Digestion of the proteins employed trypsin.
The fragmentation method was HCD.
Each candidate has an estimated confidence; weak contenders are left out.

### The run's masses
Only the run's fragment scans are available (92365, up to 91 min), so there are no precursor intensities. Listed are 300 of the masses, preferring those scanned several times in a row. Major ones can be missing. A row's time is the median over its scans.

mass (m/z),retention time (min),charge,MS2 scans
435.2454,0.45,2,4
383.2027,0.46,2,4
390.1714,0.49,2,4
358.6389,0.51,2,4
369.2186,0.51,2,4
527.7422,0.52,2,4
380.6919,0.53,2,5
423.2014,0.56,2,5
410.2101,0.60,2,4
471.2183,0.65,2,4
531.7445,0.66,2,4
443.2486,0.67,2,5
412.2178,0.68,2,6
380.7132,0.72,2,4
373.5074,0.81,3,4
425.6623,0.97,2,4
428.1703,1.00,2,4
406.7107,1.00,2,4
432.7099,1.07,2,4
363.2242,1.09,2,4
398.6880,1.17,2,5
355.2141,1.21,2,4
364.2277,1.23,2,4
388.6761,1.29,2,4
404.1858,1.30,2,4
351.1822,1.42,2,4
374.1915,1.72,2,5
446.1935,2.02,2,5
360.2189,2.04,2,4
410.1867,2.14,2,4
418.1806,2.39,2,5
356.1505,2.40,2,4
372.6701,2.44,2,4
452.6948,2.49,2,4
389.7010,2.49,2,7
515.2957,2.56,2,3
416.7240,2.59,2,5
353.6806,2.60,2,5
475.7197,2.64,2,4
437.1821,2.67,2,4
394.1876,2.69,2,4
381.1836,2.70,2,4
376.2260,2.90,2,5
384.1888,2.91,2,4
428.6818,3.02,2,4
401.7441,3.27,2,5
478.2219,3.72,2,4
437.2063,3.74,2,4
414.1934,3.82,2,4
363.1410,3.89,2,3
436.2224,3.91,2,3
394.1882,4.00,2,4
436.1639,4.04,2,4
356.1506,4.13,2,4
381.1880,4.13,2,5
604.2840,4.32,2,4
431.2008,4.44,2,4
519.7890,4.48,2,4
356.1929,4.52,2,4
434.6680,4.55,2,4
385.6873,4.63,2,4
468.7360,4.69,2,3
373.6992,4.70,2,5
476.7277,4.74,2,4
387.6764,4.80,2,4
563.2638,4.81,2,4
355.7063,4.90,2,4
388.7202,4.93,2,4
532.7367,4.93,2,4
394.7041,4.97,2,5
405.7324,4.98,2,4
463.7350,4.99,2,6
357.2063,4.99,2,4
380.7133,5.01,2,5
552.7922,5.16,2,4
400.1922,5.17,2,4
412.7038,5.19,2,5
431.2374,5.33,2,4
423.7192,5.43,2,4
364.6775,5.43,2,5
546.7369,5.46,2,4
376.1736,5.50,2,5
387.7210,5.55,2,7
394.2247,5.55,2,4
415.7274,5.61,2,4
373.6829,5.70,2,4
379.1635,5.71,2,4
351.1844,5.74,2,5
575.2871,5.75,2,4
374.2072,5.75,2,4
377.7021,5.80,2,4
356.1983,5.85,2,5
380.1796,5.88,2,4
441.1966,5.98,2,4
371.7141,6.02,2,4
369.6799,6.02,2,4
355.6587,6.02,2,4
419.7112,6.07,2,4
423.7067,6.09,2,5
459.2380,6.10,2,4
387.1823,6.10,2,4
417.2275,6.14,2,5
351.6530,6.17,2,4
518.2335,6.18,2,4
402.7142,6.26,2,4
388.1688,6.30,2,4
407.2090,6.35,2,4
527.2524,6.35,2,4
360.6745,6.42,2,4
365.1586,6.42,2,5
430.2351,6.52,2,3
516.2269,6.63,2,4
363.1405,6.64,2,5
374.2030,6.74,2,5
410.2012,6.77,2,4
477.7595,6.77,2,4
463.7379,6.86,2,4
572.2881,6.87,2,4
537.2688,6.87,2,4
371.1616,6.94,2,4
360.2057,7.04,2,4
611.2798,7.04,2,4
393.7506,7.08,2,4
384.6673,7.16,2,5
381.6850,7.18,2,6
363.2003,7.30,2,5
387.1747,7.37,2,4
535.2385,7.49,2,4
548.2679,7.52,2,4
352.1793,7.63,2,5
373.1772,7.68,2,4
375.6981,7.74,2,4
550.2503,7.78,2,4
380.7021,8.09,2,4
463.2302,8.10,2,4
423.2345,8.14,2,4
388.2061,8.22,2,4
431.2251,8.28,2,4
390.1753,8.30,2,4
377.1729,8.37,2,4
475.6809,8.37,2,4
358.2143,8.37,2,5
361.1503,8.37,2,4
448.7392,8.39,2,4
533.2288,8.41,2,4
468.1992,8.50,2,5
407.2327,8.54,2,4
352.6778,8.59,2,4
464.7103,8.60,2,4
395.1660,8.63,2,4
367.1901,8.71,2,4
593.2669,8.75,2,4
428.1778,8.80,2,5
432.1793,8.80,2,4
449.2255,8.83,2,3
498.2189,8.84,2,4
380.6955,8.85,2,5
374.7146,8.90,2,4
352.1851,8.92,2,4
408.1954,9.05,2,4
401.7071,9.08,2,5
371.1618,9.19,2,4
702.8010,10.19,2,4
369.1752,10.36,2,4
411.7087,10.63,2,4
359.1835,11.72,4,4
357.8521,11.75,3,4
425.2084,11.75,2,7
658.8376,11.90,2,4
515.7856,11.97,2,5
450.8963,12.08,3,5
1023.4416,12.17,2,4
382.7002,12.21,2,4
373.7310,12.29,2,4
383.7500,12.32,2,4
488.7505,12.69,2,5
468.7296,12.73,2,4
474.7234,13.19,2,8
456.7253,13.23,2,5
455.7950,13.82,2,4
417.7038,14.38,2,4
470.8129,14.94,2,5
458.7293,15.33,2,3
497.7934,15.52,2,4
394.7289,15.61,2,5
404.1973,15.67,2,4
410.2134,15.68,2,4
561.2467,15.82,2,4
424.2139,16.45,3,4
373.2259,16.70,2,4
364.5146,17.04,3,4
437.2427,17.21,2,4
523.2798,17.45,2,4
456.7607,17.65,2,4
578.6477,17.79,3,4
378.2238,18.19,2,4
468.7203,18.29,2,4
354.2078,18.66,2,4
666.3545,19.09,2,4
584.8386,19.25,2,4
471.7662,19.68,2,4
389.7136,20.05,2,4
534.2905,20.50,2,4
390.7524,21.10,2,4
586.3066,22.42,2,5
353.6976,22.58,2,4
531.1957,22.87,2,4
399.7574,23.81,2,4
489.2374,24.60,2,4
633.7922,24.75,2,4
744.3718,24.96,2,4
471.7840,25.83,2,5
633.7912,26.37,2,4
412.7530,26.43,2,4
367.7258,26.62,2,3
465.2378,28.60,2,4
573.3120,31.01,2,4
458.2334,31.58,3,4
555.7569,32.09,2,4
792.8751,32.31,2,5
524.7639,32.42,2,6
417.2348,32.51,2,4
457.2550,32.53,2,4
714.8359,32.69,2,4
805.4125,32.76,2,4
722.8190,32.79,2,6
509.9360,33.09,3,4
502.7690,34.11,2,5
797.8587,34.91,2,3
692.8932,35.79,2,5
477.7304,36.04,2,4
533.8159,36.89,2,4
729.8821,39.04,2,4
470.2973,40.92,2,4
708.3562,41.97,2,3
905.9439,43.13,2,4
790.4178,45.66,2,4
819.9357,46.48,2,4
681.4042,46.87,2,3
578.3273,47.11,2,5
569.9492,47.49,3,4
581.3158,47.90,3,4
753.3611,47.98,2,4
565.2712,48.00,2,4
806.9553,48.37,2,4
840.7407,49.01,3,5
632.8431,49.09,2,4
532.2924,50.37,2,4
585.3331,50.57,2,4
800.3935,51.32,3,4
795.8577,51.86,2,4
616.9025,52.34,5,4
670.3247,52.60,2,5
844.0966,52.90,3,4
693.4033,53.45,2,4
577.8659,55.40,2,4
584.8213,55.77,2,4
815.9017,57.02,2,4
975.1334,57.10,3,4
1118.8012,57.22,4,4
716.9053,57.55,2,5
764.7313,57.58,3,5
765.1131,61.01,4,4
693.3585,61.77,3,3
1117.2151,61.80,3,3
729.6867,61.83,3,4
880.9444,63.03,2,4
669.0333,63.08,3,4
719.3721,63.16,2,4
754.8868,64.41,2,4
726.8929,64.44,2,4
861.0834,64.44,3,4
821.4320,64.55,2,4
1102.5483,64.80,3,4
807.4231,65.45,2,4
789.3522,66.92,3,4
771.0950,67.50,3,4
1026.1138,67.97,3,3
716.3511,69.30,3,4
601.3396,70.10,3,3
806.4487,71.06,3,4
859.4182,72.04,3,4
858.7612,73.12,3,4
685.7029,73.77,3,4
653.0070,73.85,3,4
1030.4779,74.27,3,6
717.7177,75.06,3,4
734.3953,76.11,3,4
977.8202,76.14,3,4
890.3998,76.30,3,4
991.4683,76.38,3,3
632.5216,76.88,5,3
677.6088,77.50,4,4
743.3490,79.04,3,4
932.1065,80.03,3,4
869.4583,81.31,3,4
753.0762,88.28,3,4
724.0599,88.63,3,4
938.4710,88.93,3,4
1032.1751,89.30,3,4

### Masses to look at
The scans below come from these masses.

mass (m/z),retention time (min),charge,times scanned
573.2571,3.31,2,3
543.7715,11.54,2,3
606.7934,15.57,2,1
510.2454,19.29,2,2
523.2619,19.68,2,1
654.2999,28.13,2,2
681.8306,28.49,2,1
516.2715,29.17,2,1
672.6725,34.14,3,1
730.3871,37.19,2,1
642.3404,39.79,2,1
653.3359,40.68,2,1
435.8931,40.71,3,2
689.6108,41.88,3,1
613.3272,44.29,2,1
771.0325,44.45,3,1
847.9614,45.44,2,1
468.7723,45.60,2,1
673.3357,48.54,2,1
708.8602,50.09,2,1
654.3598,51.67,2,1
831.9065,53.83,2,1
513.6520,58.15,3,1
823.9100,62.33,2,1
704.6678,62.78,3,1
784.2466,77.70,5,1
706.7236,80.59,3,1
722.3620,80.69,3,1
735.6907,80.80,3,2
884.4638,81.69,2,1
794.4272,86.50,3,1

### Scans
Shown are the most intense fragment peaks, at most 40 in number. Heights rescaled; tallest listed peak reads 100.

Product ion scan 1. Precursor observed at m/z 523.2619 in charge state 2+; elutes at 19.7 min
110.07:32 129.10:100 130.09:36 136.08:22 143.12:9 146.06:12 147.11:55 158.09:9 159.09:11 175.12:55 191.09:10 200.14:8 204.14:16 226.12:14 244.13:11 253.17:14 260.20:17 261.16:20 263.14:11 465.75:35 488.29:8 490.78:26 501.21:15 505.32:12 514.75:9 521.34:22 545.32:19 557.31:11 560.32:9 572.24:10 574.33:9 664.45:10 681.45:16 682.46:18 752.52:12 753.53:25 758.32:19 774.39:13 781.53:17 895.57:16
Candidates:
  DRNDAWIR - 0.99
Identified fragments: 158.09 -> y(1)-NH3 | 159.09 -> imm(W) | 175.12 -> y(1) | 465.75 -> y(7) 2+ | 501.21 -> b(4) | 514.75 -> parent-NH3 2+ | 545.32 -> y(4) | 572.24 -> b(5) | 758.32 -> b(6) | 774.39 -> y(6)

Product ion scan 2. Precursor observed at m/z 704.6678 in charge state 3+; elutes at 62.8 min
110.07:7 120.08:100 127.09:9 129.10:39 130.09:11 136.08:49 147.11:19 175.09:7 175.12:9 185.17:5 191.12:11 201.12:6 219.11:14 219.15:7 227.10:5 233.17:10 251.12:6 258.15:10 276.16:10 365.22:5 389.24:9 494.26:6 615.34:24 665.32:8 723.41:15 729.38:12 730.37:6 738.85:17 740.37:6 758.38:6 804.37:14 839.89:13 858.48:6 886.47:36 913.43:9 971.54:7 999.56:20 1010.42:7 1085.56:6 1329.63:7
Candidates:
  VFEVSLADLQNDEDQAYR - 0.60
  none of these - 0.40
Identified fragments: 120.08 -> imm(F) | 136.08 -> imm(Y) | 175.12 -> y(1) | 219.15 -> a(2) | 1010.42 -> y(8) | 1085.56 -> b(10)-NH3

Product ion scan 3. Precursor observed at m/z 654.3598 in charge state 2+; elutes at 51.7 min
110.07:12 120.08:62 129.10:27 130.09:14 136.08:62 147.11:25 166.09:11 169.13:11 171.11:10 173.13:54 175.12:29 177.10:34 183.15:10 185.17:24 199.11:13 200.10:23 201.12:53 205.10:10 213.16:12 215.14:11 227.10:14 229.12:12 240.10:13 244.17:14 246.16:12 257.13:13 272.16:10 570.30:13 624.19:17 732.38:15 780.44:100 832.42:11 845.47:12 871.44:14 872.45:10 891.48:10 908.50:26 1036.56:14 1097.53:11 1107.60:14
Candidates:
  SLAQQPITFFR - 0.99
Identified fragments: 120.08 -> imm(F) | 173.13 -> a(2) | 175.12 -> y(1) | 200.10 -> internal AQ | 201.12 -> b(2) | 215.14 -> internal IT | 244.17 -> a(3) | 257.13 -> internal QQ | 272.16 -> b(3) | 570.30 -> y(4) | 780.44 -> y(6) | 891.48 -> y(7)-NH3 | 908.50 -> y(7) | 1036.56 -> y(8) | 1107.60 -> y(9)

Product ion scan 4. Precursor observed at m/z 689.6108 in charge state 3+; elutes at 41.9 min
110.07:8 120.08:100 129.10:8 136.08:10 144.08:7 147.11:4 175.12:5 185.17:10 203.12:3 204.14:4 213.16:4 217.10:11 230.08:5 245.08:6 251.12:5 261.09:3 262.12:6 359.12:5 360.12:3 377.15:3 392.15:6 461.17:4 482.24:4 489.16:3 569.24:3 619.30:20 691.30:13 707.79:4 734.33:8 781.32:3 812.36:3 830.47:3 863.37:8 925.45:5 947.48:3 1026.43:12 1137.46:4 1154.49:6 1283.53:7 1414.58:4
Candidates:
  FNDEFMEQYEDHRGYS - 0.99
Identified fragments: 110.07 -> imm(H) | 120.08 -> imm(F) | 136.08 -> imm(Y) | 230.08 -> internal ND | 245.08 -> internal DE | 261.09 -> internal ME | 262.12 -> b(2) | 359.12 -> internal NDE | 360.12 -> b(3)-NH3 | 377.15 -> b(3) | 392.15 -> internal DEF | 482.24 -> y(4) | 489.16 -> b(4)-NH3 | 569.24 -> y(9)-NH3 2+ | 619.30 -> y(5) | 707.79 -> y(11) 2+ | 734.33 -> y(6) | 781.32 -> y(12) 2+ | 863.37 -> y(7) | 1026.43 -> y(8) | 1137.46 -> y(9)-NH3 | 1154.49 -> y(9) | 1283.53 -> y(10) | 1414.58 -> y(11)

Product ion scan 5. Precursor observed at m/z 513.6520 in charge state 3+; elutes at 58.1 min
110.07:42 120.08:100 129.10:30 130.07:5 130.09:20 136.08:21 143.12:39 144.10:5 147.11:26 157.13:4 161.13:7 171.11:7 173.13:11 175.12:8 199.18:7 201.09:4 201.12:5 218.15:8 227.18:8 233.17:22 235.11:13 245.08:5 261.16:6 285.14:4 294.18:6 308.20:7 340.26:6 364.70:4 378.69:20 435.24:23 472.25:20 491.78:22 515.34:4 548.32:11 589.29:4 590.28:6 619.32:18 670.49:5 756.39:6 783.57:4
Candidates:
  RISDFHLLLLLAK - 0.99
Identified fragments: 110.07 -> imm(H) | 120.08 -> imm(F) | 129.10 -> y(1)-H2O | 130.09 -> y(1)-NH3 | 147.11 -> y(1) | 199.18 -> internal LL-CO | 201.12 -> y(2)-NH3 | 218.15 -> y(2) | 227.18 -> internal LL | 285.14 -> internal FH | 340.26 -> internal LLL | 378.69 -> b(6) 2+ | 435.24 -> b(7) 2+ | 472.25 -> b(4) | 491.78 -> b(8) 2+ | 548.32 -> b(9) 2+ | 619.32 -> b(5) | 670.49 -> y(6) | 756.39 -> b(6) | 783.57 -> y(7)

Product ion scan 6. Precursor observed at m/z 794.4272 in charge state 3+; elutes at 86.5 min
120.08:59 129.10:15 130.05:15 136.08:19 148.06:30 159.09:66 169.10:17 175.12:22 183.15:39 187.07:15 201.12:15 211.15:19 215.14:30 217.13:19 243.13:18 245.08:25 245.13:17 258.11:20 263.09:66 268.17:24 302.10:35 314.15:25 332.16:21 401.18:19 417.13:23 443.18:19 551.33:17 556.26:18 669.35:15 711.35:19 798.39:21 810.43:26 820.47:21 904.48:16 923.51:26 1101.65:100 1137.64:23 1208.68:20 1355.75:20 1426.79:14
Candidates:
  VDWALGEALAFATLLVEGNHVR - 0.90
Identified fragments: 120.08 -> imm(F) | 159.09 -> imm(W) | 175.12 -> y(1) | 401.18 -> b(3) | 711.35 -> y(6) | 810.43 -> y(7) | 923.51 -> y(8) | 1137.64 -> y(10) | 1208.68 -> y(11) | 1355.75 -> y(12) | 1426.79 -> y(13)

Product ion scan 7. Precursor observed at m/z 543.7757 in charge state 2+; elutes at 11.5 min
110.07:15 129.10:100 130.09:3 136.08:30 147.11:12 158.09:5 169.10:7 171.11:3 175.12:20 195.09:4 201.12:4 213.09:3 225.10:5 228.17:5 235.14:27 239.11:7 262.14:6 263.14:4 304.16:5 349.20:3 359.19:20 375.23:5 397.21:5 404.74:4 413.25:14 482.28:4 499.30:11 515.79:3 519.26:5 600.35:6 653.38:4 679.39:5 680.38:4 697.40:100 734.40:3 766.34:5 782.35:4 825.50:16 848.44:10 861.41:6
Candidates:
  THNLNGQFR - 0.40
  none of these - 0.60
Identified fragments: 110.07 -> imm(H) | 158.09 -> y(1)-NH3 | 175.12 -> y(1) | 239.11 -> b(2) | 359.19 -> y(6)-NH3 2+ | 734.40 -> y(6) | 848.44 -> y(7)

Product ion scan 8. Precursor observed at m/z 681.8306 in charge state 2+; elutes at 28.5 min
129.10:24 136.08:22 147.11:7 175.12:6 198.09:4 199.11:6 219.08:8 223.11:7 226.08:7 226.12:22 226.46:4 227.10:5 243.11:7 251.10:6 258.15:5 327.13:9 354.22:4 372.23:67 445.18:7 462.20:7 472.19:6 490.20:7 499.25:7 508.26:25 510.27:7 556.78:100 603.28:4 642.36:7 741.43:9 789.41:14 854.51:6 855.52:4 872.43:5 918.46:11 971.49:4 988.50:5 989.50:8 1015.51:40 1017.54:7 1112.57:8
Candidates:
  YSPPETEEIAAR - 0.90
Identified fragments: 136.08 -> imm(Y) | 175.12 -> y(1) | 199.11 -> internal PE-CO | 223.11 -> a(2) | 227.10 -> internal PE | 251.10 -> b(2) | 499.25 -> y(9)-H2O 2+ | 508.26 -> y(9) 2+ | 556.78 -> y(10) 2+ | 789.41 -> y(7) | 918.46 -> y(8) | 1015.51 -> y(9) | 1112.57 -> y(10)
Apparently also in the isolation window: QNTYLVNGVPQK (2+), giving 147.11 -> y(1) | 243.11 -> b(2) | 372.23 -> y(3) | 642.36 -> y(6) | 741.43 -> y(7) | 854.51 -> y(8)

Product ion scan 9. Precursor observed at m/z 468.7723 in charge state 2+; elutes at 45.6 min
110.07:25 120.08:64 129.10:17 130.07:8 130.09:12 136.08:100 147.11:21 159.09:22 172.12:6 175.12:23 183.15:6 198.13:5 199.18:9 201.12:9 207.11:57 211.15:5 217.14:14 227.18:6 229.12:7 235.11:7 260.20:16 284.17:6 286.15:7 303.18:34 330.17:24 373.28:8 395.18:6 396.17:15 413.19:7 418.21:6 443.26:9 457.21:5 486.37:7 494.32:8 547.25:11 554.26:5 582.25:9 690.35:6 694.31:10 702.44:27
Candidates:
  AYTDLLLK - 0.90
Identified fragments: 129.10 -> y(1)-H2O | 130.09 -> y(1)-NH3 | 136.08 -> imm(Y) | 147.11 -> y(1) | 207.11 -> a(2) | 235.11 -> b(2) | 260.20 -> y(2) | 330.17 -> internal TDL | 373.28 -> y(3) | 486.37 -> y(4) | 702.44 -> y(6)

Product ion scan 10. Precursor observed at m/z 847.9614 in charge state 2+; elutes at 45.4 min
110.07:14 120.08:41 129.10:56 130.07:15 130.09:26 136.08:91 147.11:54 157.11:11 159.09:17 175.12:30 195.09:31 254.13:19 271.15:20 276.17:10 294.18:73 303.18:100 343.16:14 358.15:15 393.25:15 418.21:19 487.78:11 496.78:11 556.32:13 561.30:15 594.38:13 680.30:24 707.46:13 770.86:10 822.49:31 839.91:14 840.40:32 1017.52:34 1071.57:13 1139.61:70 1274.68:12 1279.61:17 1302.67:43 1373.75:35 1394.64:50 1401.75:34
Candidates:
  NRPIIIDSTEYVFK - 0.99
Identified fragments: 120.08 -> imm(F) | 129.10 -> y(1)-H2O | 130.09 -> y(1)-NH3 | 136.08 -> imm(Y) | 147.11 -> y(1) | 254.13 -> b(2)-NH3 | 271.15 -> b(2) | 276.17 -> y(2)-H2O | 294.18 -> y(2) | 393.25 -> y(3) | 496.78 -> b(9)-H2O 2+ | 556.32 -> y(4) | 561.30 -> b(10)-H2O 2+ | 594.38 -> b(5) | 707.46 -> b(6) | 822.49 -> b(7) | 1139.61 -> b(10) | 1274.68 -> a(11) | 1302.67 -> b(11) | 1373.75 -> a(12) | 1401.75 -> b(12)
Apparently also in the isolation window: RPPGYAFIDFDDQR (2+), giving 175.12 -> y(1) | 303.18 -> y(2) | 418.21 -> y(3) | 680.30 -> y(5) | 1017.52 -> b(9) | 1279.61 -> b(11) | 1394.64 -> b(12)

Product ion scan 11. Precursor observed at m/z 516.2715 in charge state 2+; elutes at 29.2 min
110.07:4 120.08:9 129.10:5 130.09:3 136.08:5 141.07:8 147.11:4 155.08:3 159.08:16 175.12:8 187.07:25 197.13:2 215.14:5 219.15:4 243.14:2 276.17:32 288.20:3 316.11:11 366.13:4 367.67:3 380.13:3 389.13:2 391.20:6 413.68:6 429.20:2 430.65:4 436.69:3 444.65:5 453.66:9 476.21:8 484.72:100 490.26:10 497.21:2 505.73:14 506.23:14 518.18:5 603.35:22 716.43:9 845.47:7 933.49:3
Candidates:
  GEEILVDTR - 0.99
Identified fragments: 159.08 -> a(2) | 175.12 -> y(1) | 187.07 -> b(2) | 276.17 -> y(2) | 316.11 -> b(3) | 391.20 -> y(3) | 429.20 -> b(4) | 490.26 -> y(4) | 603.35 -> y(5) | 716.43 -> y(6) | 845.47 -> y(7)

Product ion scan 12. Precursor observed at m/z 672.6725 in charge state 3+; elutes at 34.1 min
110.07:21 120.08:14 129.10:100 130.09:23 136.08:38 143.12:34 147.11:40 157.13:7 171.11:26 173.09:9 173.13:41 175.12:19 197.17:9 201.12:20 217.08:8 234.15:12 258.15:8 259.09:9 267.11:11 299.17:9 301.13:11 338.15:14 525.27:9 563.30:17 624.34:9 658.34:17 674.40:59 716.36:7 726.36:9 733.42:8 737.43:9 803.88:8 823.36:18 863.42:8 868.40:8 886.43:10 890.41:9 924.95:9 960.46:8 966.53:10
Candidates:
  EHAPVSSDVQTQLVNTYK - 0.90
Identified fragments: 110.07 -> imm(H) | 129.10 -> y(1)-H2O | 130.09 -> y(1)-NH3 | 136.08 -> imm(Y) | 147.11 -> y(1) | 267.11 -> b(2) | 338.15 -> b(3) | 525.27 -> y(4) | 624.34 -> y(5) | 737.43 -> y(6) | 823.36 -> b(8) | 966.53 -> y(8)

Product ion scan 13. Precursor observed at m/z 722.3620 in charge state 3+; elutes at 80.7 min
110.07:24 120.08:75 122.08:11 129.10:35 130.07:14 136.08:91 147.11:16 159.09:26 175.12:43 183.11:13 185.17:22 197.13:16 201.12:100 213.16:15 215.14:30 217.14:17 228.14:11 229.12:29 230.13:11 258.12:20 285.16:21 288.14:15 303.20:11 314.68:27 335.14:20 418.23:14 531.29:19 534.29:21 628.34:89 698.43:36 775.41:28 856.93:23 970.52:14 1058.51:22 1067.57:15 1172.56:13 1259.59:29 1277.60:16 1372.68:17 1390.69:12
Candidates:
  DLYGNIVLSGGST[Dehydrated]MFPGIADR - 0.20
  DLYGNIVLSGGS[Dehydrated]TMFPGIADR - 0.15
  DLYGNIVLS[Dehydrated]GGSTMFPGIADR - 0.05
  none of these - 0.60
Identified fragments, taking the likeliest candidate: 120.08 -> imm(F) | 136.08 -> imm(Y) | 175.12 -> y(1) | 185.17 -> internal IV-CO | 201.12 -> a(2) | 213.16 -> internal IV | 228.14 -> internal NI | 229.12 -> b(2) | 285.16 -> internal GNI | 314.68 -> y(6) 2+ | 335.14 -> internal YGN | 531.29 -> y(5) | 628.34 -> y(6) | 775.41 -> b(7) | 1058.51 -> y(10)-H2O | 1172.56 -> y(12)-H2O | 1259.59 -> y(13)-H2O | 1277.60 -> y(13) | 1372.68 -> b(14)-H2O | 1390.69 -> b(14)

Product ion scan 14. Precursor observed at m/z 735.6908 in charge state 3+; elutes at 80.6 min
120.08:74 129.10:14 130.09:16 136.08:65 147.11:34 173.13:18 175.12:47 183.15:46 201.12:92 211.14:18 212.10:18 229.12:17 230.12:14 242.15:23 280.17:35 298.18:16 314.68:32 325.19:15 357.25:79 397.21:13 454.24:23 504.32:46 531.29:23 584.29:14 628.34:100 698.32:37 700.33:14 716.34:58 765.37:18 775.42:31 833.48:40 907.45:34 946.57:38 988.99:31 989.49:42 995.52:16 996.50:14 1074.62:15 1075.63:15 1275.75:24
Candidates: no confident match

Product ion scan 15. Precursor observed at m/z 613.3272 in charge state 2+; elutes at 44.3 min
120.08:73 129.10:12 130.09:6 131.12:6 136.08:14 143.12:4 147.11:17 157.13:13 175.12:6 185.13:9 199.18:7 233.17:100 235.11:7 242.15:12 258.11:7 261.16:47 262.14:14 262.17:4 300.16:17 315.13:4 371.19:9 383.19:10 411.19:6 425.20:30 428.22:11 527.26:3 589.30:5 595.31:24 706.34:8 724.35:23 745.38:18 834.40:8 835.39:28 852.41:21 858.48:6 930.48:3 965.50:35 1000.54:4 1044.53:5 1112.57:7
Candidates:
  LFIQEGIYDK - 0.99
Identified fragments: 120.08 -> imm(F) | 129.10 -> y(1)-H2O | 130.09 -> y(1)-NH3 | 136.08 -> imm(Y) | 147.11 -> y(1) | 233.17 -> a(2) | 242.15 -> internal IQ | 258.11 -> internal QE | 261.16 -> b(2) | 300.16 -> internal EGI | 315.13 -> internal QEG | 371.19 -> internal IQE | 425.20 -> y(3) | 428.22 -> internal IQEG | 595.31 -> y(5) | 706.34 -> y(6)-H2O | 724.35 -> y(6) | 834.40 -> y(7)-H2O | 835.39 -> y(7)-NH3 | 852.41 -> y(7) | 965.50 -> y(8) | 1112.57 -> y(9)

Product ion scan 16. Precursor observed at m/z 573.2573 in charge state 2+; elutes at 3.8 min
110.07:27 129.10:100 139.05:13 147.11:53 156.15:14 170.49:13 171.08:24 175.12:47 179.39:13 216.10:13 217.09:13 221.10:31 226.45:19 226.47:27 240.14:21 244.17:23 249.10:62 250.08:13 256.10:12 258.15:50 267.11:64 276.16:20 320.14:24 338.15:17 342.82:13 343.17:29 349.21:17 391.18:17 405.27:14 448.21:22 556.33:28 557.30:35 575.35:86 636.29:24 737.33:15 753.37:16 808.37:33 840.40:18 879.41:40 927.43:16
Candidates:
  EHAATTSGDEK - 0.99
Identified fragments: 110.07 -> imm(H) | 129.10 -> y(1)-H2O | 147.11 -> y(1) | 249.10 -> b(2)-H2O | 258.15 -> y(2)-H2O | 267.11 -> b(2) | 276.16 -> y(2) | 320.14 -> b(3)-H2O | 338.15 -> b(3) | 391.18 -> y(3) | 448.21 -> y(4) | 636.29 -> y(6) | 737.33 -> y(7) | 808.37 -> y(8) | 879.41 -> y(9)

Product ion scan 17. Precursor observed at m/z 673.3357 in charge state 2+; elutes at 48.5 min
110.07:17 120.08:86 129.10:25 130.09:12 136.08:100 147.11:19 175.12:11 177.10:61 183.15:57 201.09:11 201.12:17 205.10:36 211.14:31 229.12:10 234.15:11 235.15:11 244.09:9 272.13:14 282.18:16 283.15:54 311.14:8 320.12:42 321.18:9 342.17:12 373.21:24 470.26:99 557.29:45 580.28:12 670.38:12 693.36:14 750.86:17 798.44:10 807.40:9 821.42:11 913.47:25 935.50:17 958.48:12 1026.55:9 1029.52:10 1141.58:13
Candidates:
  GFDLDQISPPEK - 0.99
Identified fragments: 120.08 -> imm(F) | 129.10 -> y(1)-H2O | 130.09 -> y(1)-NH3 | 147.11 -> y(1) | 177.10 -> a(2) | 201.12 -> internal IS | 205.10 -> b(2) | 229.12 -> internal DL | 244.09 -> internal DQ | 320.12 -> b(3) | 373.21 -> y(3) | 470.26 -> y(4) | 557.29 -> y(5) | 670.38 -> y(6) | 798.44 -> y(7) | 913.47 -> y(8) | 1026.55 -> y(9) | 1141.58 -> y(10)

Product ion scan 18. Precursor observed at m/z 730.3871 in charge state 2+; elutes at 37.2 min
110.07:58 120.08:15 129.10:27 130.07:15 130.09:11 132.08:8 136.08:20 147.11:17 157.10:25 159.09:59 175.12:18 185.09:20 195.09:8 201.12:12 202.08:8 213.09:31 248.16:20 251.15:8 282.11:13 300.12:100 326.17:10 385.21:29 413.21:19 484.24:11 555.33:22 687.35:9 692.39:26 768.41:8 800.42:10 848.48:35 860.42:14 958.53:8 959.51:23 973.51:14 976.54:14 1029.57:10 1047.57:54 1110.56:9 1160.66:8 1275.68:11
Candidates: no confident match

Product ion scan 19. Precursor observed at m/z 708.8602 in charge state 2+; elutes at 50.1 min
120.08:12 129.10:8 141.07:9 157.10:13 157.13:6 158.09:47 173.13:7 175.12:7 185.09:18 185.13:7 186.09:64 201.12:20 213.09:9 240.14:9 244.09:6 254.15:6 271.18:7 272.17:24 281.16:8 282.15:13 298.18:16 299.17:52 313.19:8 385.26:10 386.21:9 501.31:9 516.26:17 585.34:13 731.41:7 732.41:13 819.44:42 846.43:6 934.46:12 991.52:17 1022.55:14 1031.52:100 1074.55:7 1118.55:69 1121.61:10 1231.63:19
Candidates:
  NALSPDSFAEIPR - 0.99
Identified fragments: 120.08 -> imm(F) | 157.10 -> internal SP-CO | 157.13 -> internal AL-CO | 158.09 -> a(2) | 173.13 -> internal LS-CO | 175.12 -> y(1) | 185.09 -> internal SP | 185.13 -> internal AL | 186.09 -> b(2) | 201.12 -> internal LS | 213.09 -> internal PD | 271.18 -> a(3) | 272.17 -> y(2) | 281.16 -> b(3)-H2O | 282.15 -> b(3)-NH3 | 298.18 -> internal LSP | 299.17 -> b(3) | 385.26 -> y(3) | 386.21 -> b(4) | 516.26 -> y(9) 2+ | 585.34 -> y(5) | 732.41 -> y(6) | 819.44 -> y(7) | 934.46 -> y(8) | 1031.52 -> y(9) | 1118.55 -> y(10) | 1231.63 -> y(11)

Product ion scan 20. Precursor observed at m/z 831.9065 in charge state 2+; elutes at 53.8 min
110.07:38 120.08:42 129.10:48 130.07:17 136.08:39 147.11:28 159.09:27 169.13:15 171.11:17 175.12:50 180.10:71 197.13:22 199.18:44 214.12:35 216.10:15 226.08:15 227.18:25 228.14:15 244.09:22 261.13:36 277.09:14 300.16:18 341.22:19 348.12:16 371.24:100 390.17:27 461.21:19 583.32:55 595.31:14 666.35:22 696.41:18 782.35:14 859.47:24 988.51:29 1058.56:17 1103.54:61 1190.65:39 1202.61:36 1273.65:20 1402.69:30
Candidates:
  LM[Oxidation]EAVDEYIPDPVR - 0.99
Identified fragments: 136.08 -> imm(Y) | 171.11 -> internal AV | 175.12 -> y(1) | 197.13 -> b(2)-CH4SO | 261.13 -> b(2) | 277.09 -> internal M[Oxidation]E | 300.16 -> internal EAV | 348.12 -> internal M[Oxidation]EA | 371.24 -> y(3) | 390.17 -> b(3) | 461.21 -> b(4) | 583.32 -> y(5) | 696.41 -> y(6) | 859.47 -> y(7) | 988.51 -> y(8) | 1103.54 -> y(9) | 1202.61 -> y(10) | 1273.65 -> y(11) | 1402.69 -> y(12)

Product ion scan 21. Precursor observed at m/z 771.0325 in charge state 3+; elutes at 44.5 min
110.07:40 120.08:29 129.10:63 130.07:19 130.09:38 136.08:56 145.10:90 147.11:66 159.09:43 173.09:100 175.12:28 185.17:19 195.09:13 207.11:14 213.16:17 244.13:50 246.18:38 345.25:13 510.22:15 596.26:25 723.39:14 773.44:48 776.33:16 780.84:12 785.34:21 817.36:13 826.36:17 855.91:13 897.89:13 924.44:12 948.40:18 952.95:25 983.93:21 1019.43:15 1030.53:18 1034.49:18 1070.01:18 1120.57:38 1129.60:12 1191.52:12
Candidates:
  TAAYGHFGRDDPDFTWEVVK - 0.99
Identified fragments: 110.07 -> imm(H) | 120.08 -> imm(F) | 129.10 -> y(1)-H2O | 130.09 -> y(1)-NH3 | 136.08 -> imm(Y) | 145.10 -> a(2) | 147.11 -> y(1) | 159.09 -> imm(W) | 173.09 -> b(2) | 195.09 -> internal GH | 244.13 -> b(3) | 246.18 -> y(2) | 345.25 -> y(3) | 596.26 -> b(11) 2+ | 776.33 -> internal PDFTWE | 817.36 -> b(15)-H2O 2+ | 826.36 -> b(15) 2+ | 855.91 -> y(14) 2+ | 924.44 -> y(15) 2+ | 952.95 -> y(16) 2+ | 983.93 -> b(17) 2+ | 1034.49 -> y(17) 2+ | 1070.01 -> y(18) 2+ | 1120.57 -> y(9) | 1191.52 -> b(11)

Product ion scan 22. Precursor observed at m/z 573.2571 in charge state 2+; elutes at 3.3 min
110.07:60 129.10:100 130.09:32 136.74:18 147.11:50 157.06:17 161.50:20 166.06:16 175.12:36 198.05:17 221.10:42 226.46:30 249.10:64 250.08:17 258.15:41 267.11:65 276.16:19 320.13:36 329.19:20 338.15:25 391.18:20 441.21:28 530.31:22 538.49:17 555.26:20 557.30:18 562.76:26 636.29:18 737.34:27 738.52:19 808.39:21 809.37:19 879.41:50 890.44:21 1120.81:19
The same precursor as scan 16. The peaks in common include scan 16's b(2), b(3), y(1), y(2), y(3), y(6), y(7) and y(9).
Candidates:
  EHAATTSGDEK - 0.99
Identified fragments: 110.07 -> imm(H) | 129.10 -> y(1)-H2O | 130.09 -> y(1)-NH3 | 147.11 -> y(1) | 249.10 -> b(2)-H2O | 258.15 -> y(2)-H2O | 267.11 -> b(2) | 276.16 -> y(2) | 320.13 -> b(3)-H2O | 338.15 -> b(3) | 391.18 -> y(3) | 636.29 -> y(6) | 737.34 -> y(7) | 879.41 -> y(9)

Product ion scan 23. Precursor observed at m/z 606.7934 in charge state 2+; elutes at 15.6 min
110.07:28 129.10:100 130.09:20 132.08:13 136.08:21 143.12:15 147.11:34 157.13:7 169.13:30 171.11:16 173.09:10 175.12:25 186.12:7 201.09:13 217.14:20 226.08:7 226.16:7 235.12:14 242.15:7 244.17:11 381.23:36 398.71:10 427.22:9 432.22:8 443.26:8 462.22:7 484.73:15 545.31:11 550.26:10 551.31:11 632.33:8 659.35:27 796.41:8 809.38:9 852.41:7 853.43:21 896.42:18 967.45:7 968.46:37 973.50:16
Candidates:
  LMDGHNLQER - 0.99
Identified fragments: 110.07 -> imm(H) | 175.12 -> y(1) | 217.14 -> a(2) | 398.71 -> y(6) 2+ | 427.22 -> y(7) 2+ | 432.22 -> y(3) | 484.73 -> y(8) 2+ | 545.31 -> y(4) | 550.26 -> y(9) 2+ | 659.35 -> y(5) | 796.41 -> y(6) | 853.43 -> y(7) | 968.46 -> y(8)

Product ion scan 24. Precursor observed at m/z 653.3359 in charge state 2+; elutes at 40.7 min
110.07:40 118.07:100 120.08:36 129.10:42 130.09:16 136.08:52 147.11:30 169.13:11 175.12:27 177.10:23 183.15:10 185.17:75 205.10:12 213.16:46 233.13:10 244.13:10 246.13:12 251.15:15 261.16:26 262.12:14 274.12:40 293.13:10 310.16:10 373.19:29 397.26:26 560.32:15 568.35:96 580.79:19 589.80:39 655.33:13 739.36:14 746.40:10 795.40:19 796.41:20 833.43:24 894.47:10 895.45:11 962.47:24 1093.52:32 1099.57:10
Candidates:
  VLMESWYHLK - 0.99
Identified fragments: 110.07 -> imm(H) | 129.10 -> y(1)-H2O | 130.09 -> y(1)-NH3 | 136.08 -> imm(Y) | 147.11 -> y(1) | 185.17 -> a(2) | 213.16 -> b(2) | 397.26 -> y(3) | 560.32 -> y(4) | 746.40 -> y(5) | 833.43 -> y(6) | 962.47 -> y(7) | 1093.52 -> y(8)

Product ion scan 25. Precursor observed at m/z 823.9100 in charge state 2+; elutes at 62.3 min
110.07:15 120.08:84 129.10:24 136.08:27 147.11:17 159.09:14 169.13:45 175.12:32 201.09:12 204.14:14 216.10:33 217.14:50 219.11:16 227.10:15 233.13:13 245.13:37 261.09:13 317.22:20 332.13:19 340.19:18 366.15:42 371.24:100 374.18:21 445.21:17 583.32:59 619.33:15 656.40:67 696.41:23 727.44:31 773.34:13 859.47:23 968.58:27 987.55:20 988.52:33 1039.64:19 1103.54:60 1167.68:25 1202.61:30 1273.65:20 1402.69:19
Against scan 20, the neutral mass is about 15.99 Da lighter. Recurring here: that scan's y(5), y(6), y(7), y(8), y(9), y(10), y(11) and y(12). Shifted by that mass: scan 20's b(2) to 245.13, b(3) to 374.18, b(4) to 445.21.
Candidates:
  LMEAVDEYIPDPVR - 0.99
Identified fragments: 136.08 -> imm(Y) | 175.12 -> y(1) | 201.09 -> internal EA | 217.14 -> a(2) | 245.13 -> b(2) | 261.09 -> internal ME | 332.13 -> internal MEA | 371.24 -> y(3) | 374.18 -> b(3) | 445.21 -> b(4) | 583.32 -> y(5) | 696.41 -> y(6) | 859.47 -> y(7) | 988.52 -> y(8) | 1103.54 -> y(9) | 1202.61 -> y(10) | 1273.65 -> y(11) | 1402.69 -> y(12)
Apparently also in the isolation window: FAM[Oxidation]LGAAGAIAPEILGK (2+), giving 147.11 -> y(1) | 204.14 -> y(2) | 219.11 -> b(2) | 317.22 -> y(3) | 366.15 -> b(3) | 656.40 -> y(6) | 727.44 -> y(7) | 968.58 -> y(10) | 1167.68 -> y(13)

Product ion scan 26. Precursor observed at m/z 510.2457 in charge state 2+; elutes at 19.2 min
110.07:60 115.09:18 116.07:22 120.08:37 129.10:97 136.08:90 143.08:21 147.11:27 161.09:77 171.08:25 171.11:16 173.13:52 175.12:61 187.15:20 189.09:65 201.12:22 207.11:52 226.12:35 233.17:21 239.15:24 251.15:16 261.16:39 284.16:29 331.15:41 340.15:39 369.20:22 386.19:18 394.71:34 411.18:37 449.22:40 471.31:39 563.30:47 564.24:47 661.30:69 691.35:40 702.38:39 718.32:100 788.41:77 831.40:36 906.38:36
Candidates:
  TSLGPN[Deamidated]GMNK - 0.98
Identified fragments: 129.10 -> y(1)-H2O | 147.11 -> y(1) | 161.09 -> a(2) | 171.08 -> b(2)-H2O | 189.09 -> b(2) | 261.16 -> y(2) | 284.16 -> b(3)-H2O | 331.15 -> y(6) 2+ | 449.22 -> y(4) | 564.24 -> y(5) | 661.30 -> y(6) | 718.32 -> y(7) | 831.40 -> y(8)

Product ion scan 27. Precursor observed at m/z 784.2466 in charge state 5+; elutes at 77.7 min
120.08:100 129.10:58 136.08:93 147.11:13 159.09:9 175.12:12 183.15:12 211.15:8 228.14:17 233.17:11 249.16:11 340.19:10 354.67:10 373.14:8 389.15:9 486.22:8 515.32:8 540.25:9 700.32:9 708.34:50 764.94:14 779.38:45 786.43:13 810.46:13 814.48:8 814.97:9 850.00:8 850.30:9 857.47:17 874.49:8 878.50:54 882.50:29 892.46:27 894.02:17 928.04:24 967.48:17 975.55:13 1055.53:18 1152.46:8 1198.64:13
Candidates:
  FLKPSVAGFLLQKELDYLVGAVSNPKRPFAAIVGGSK - 0.60
  none of these - 0.40
Identified fragments: 120.08 -> imm(F) | 129.10 -> y(1)-H2O | 136.08 -> imm(Y) | 147.11 -> y(1) | 228.14 -> internal VAG | 233.17 -> a(2) | 764.94 -> y(15) 2+ | 814.48 -> y(16) 2+ | 814.97 -> y(16) 2+ 13C | 850.00 -> y(17) 2+ | 878.50 -> y(18) 2+ | 894.02 -> b(16) 2+ | 928.04 -> y(19) 2+ | 975.55 -> b(17) 2+

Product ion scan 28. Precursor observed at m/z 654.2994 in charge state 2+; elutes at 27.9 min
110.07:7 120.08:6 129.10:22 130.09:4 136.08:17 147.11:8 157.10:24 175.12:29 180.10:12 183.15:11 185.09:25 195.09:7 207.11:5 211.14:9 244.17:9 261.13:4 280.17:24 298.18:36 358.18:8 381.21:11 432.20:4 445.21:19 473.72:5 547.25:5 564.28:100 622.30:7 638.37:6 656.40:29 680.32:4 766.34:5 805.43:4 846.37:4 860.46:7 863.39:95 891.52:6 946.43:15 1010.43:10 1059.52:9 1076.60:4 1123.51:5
Candidates:
  SPLM[Oxidation]PSDPYER - 0.99
Identified fragments: 136.08 -> imm(Y) | 157.10 -> a(2) | 175.12 -> y(1) | 183.15 -> internal PL-CO | 185.09 -> b(2) | 211.14 -> internal PL | 261.13 -> internal LM[Oxidation] | 280.17 -> b(3)-H2O | 298.18 -> b(3) | 358.18 -> internal PLM[Oxidation] | 381.21 -> b(4)-CH4SO | 432.20 -> y(7) 2+ | 445.21 -> b(4) | 547.25 -> y(4)-NH3 | 564.28 -> y(4) | 622.30 -> parent-CH4SO 2+ | 680.32 -> b(7)-CH4SO | 766.34 -> y(6) | 846.37 -> y(7)-NH3 | 863.39 -> y(7) | 946.43 -> y(8)-CH4SO | 1010.43 -> y(8) | 1059.52 -> y(9)-CH4SO | 1123.51 -> y(9)

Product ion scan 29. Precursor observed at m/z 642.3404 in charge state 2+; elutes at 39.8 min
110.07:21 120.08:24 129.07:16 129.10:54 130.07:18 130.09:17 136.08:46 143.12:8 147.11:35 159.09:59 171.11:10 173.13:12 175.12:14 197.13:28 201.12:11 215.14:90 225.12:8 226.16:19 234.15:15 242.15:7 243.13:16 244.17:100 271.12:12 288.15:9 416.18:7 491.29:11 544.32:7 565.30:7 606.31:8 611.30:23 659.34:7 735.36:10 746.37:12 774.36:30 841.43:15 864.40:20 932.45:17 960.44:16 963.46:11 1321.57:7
Candidates:
  EITVTTDYTIK - 0.65
  none of these - 0.35
Identified fragments: 129.10 -> y(1)-H2O | 130.09 -> y(1)-NH3 | 136.08 -> imm(Y) | 147.11 -> y(1) | 215.14 -> a(2) | 225.12 -> b(2)-H2O | 243.13 -> b(2) | 841.43 -> y(7)

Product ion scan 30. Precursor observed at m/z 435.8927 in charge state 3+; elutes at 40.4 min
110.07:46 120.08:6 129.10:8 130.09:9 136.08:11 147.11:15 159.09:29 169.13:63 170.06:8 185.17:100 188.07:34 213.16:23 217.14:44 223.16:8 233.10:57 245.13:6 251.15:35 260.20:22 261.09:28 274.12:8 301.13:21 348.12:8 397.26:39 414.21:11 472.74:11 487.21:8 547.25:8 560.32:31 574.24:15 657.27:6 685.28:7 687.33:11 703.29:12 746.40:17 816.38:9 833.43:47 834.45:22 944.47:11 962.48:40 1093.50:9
Same neutral mass as scan 24, in a different charge state and at about the same time. The peaks in common include scan 24's b(2), y(1), y(3), y(4), y(5), y(6) and y(7).
Candidates:
  VLMESWYHLK - 0.99
Identified fragments: 110.07 -> imm(H) | 129.10 -> y(1)-H2O | 130.09 -> y(1)-NH3 | 136.08 -> imm(Y) | 147.11 -> y(1) | 159.09 -> imm(W) | 185.17 -> a(2) | 213.16 -> b(2) | 217.14 -> internal LM-CO | 223.16 -> internal HL-CO | 233.10 -> internal ME-CO | 245.13 -> internal LM | 251.15 -> internal HL | 260.20 -> y(2) | 261.09 -> internal ME | 274.12 -> internal SW | 301.13 -> internal YH | 348.12 -> internal MES | 397.26 -> y(3) | 414.21 -> internal YHL | 472.74 -> y(7)-H2O 2+ | 487.21 -> internal WYH | 560.32 -> y(4) | 574.24 -> internal SWYH | 746.40 -> y(5) | 833.43 -> y(6) | 944.47 -> y(7)-H2O | 962.48 -> y(7)

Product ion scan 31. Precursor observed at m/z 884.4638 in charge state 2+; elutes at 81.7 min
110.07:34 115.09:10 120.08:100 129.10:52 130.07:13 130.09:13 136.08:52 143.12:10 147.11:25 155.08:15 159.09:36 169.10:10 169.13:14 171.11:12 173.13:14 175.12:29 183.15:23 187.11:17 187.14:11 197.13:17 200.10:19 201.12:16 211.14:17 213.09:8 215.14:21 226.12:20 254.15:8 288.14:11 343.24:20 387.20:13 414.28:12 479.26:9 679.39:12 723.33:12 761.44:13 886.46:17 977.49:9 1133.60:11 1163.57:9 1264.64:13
Candidates:
  VGFTVMDAWLAYAPVK - 0.90
Identified fragments: 120.08 -> imm(F) | 129.10 -> a(2) | 130.09 -> y(1)-NH3 | 136.08 -> imm(Y) | 147.11 -> y(1) | 159.09 -> imm(W) | 169.10 -> internal AP | 169.13 -> internal PV-CO | 173.13 -> internal TV-CO | 197.13 -> internal PV | 201.12 -> internal TV | 343.24 -> y(3) | 387.20 -> b(4)-H2O | 414.28 -> y(4) | 1133.60 -> y(10) | 1264.64 -> y(11)

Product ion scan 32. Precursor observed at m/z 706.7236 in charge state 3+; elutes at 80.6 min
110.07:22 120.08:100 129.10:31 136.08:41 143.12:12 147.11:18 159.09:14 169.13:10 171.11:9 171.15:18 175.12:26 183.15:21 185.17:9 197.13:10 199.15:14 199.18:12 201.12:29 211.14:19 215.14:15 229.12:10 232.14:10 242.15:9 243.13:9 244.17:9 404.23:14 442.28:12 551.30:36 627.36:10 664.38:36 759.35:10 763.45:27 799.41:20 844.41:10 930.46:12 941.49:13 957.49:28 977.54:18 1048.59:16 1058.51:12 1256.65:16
Candidates:
  VVTDKGDELIADVVLFATGR - 0.90
Identified fragments: 120.08 -> imm(F) | 171.15 -> a(2) | 175.12 -> y(1) | 199.15 -> b(2) | 201.12 -> internal VT | 215.14 -> internal EL-CO | 232.14 -> y(2) | 243.13 -> internal EL | 404.23 -> y(4) | 551.30 -> y(5) | 664.38 -> y(6) | 763.45 -> y(7) | 844.41 -> b(8) | 957.49 -> b(9) | 977.54 -> y(9) | 1048.59 -> y(10) | 1256.65 -> b(12)

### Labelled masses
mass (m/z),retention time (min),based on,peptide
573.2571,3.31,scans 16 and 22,EHAATTSGDEK
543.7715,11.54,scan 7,THNLNGQFR (only a guess)
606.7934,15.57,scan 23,LMDGHNLQER
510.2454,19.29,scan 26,TSLGPN[Deamidated]GMNK
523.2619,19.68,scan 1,DRNDAWIR
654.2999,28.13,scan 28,SPLM[Oxidation]PSDPYER
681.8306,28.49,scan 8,YSPPETEEIAAR
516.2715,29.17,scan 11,GEEILVDTR
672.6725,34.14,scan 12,EHAPVSSDVQTQLVNTYK
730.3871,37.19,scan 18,not assigned
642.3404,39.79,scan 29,EITVTTDYTIK (uncertain)
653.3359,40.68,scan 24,VLMESWYHLK
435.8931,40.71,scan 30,VLMESWYHLK
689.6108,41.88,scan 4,FNDEFMEQYEDHRGYS
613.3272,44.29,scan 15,LFIQEGIYDK
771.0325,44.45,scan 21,TAAYGHFGRDDPDFTWEVVK
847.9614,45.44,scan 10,NRPIIIDSTEYVFK
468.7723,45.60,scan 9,AYTDLLLK
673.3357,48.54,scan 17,GFDLDQISPPEK
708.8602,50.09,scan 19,NALSPDSFAEIPR
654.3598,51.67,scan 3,SLAQQPITFFR
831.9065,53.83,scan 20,LM[Oxidation]EAVDEYIPDPVR
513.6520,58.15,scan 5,RISDFHLLLLLAK
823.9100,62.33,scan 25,LMEAVDEYIPDPVR
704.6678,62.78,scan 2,VFEVSLADLQNDEDQAYR (uncertain)
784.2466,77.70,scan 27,FLKPSVAGFLLQKELDYLVGAVSNPKRPFAAIVGGSK (uncertain)
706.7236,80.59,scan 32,VVTDKGDELIADVVLFATGR
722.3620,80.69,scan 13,DLYGNIVLSGGST[Dehydrated]MFPGIADR (only a guess)
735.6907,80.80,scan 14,not assigned
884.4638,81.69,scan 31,VGFTVMDAWLAYAPVK
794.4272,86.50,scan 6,VDWALGEALAFATLLVEGNHVR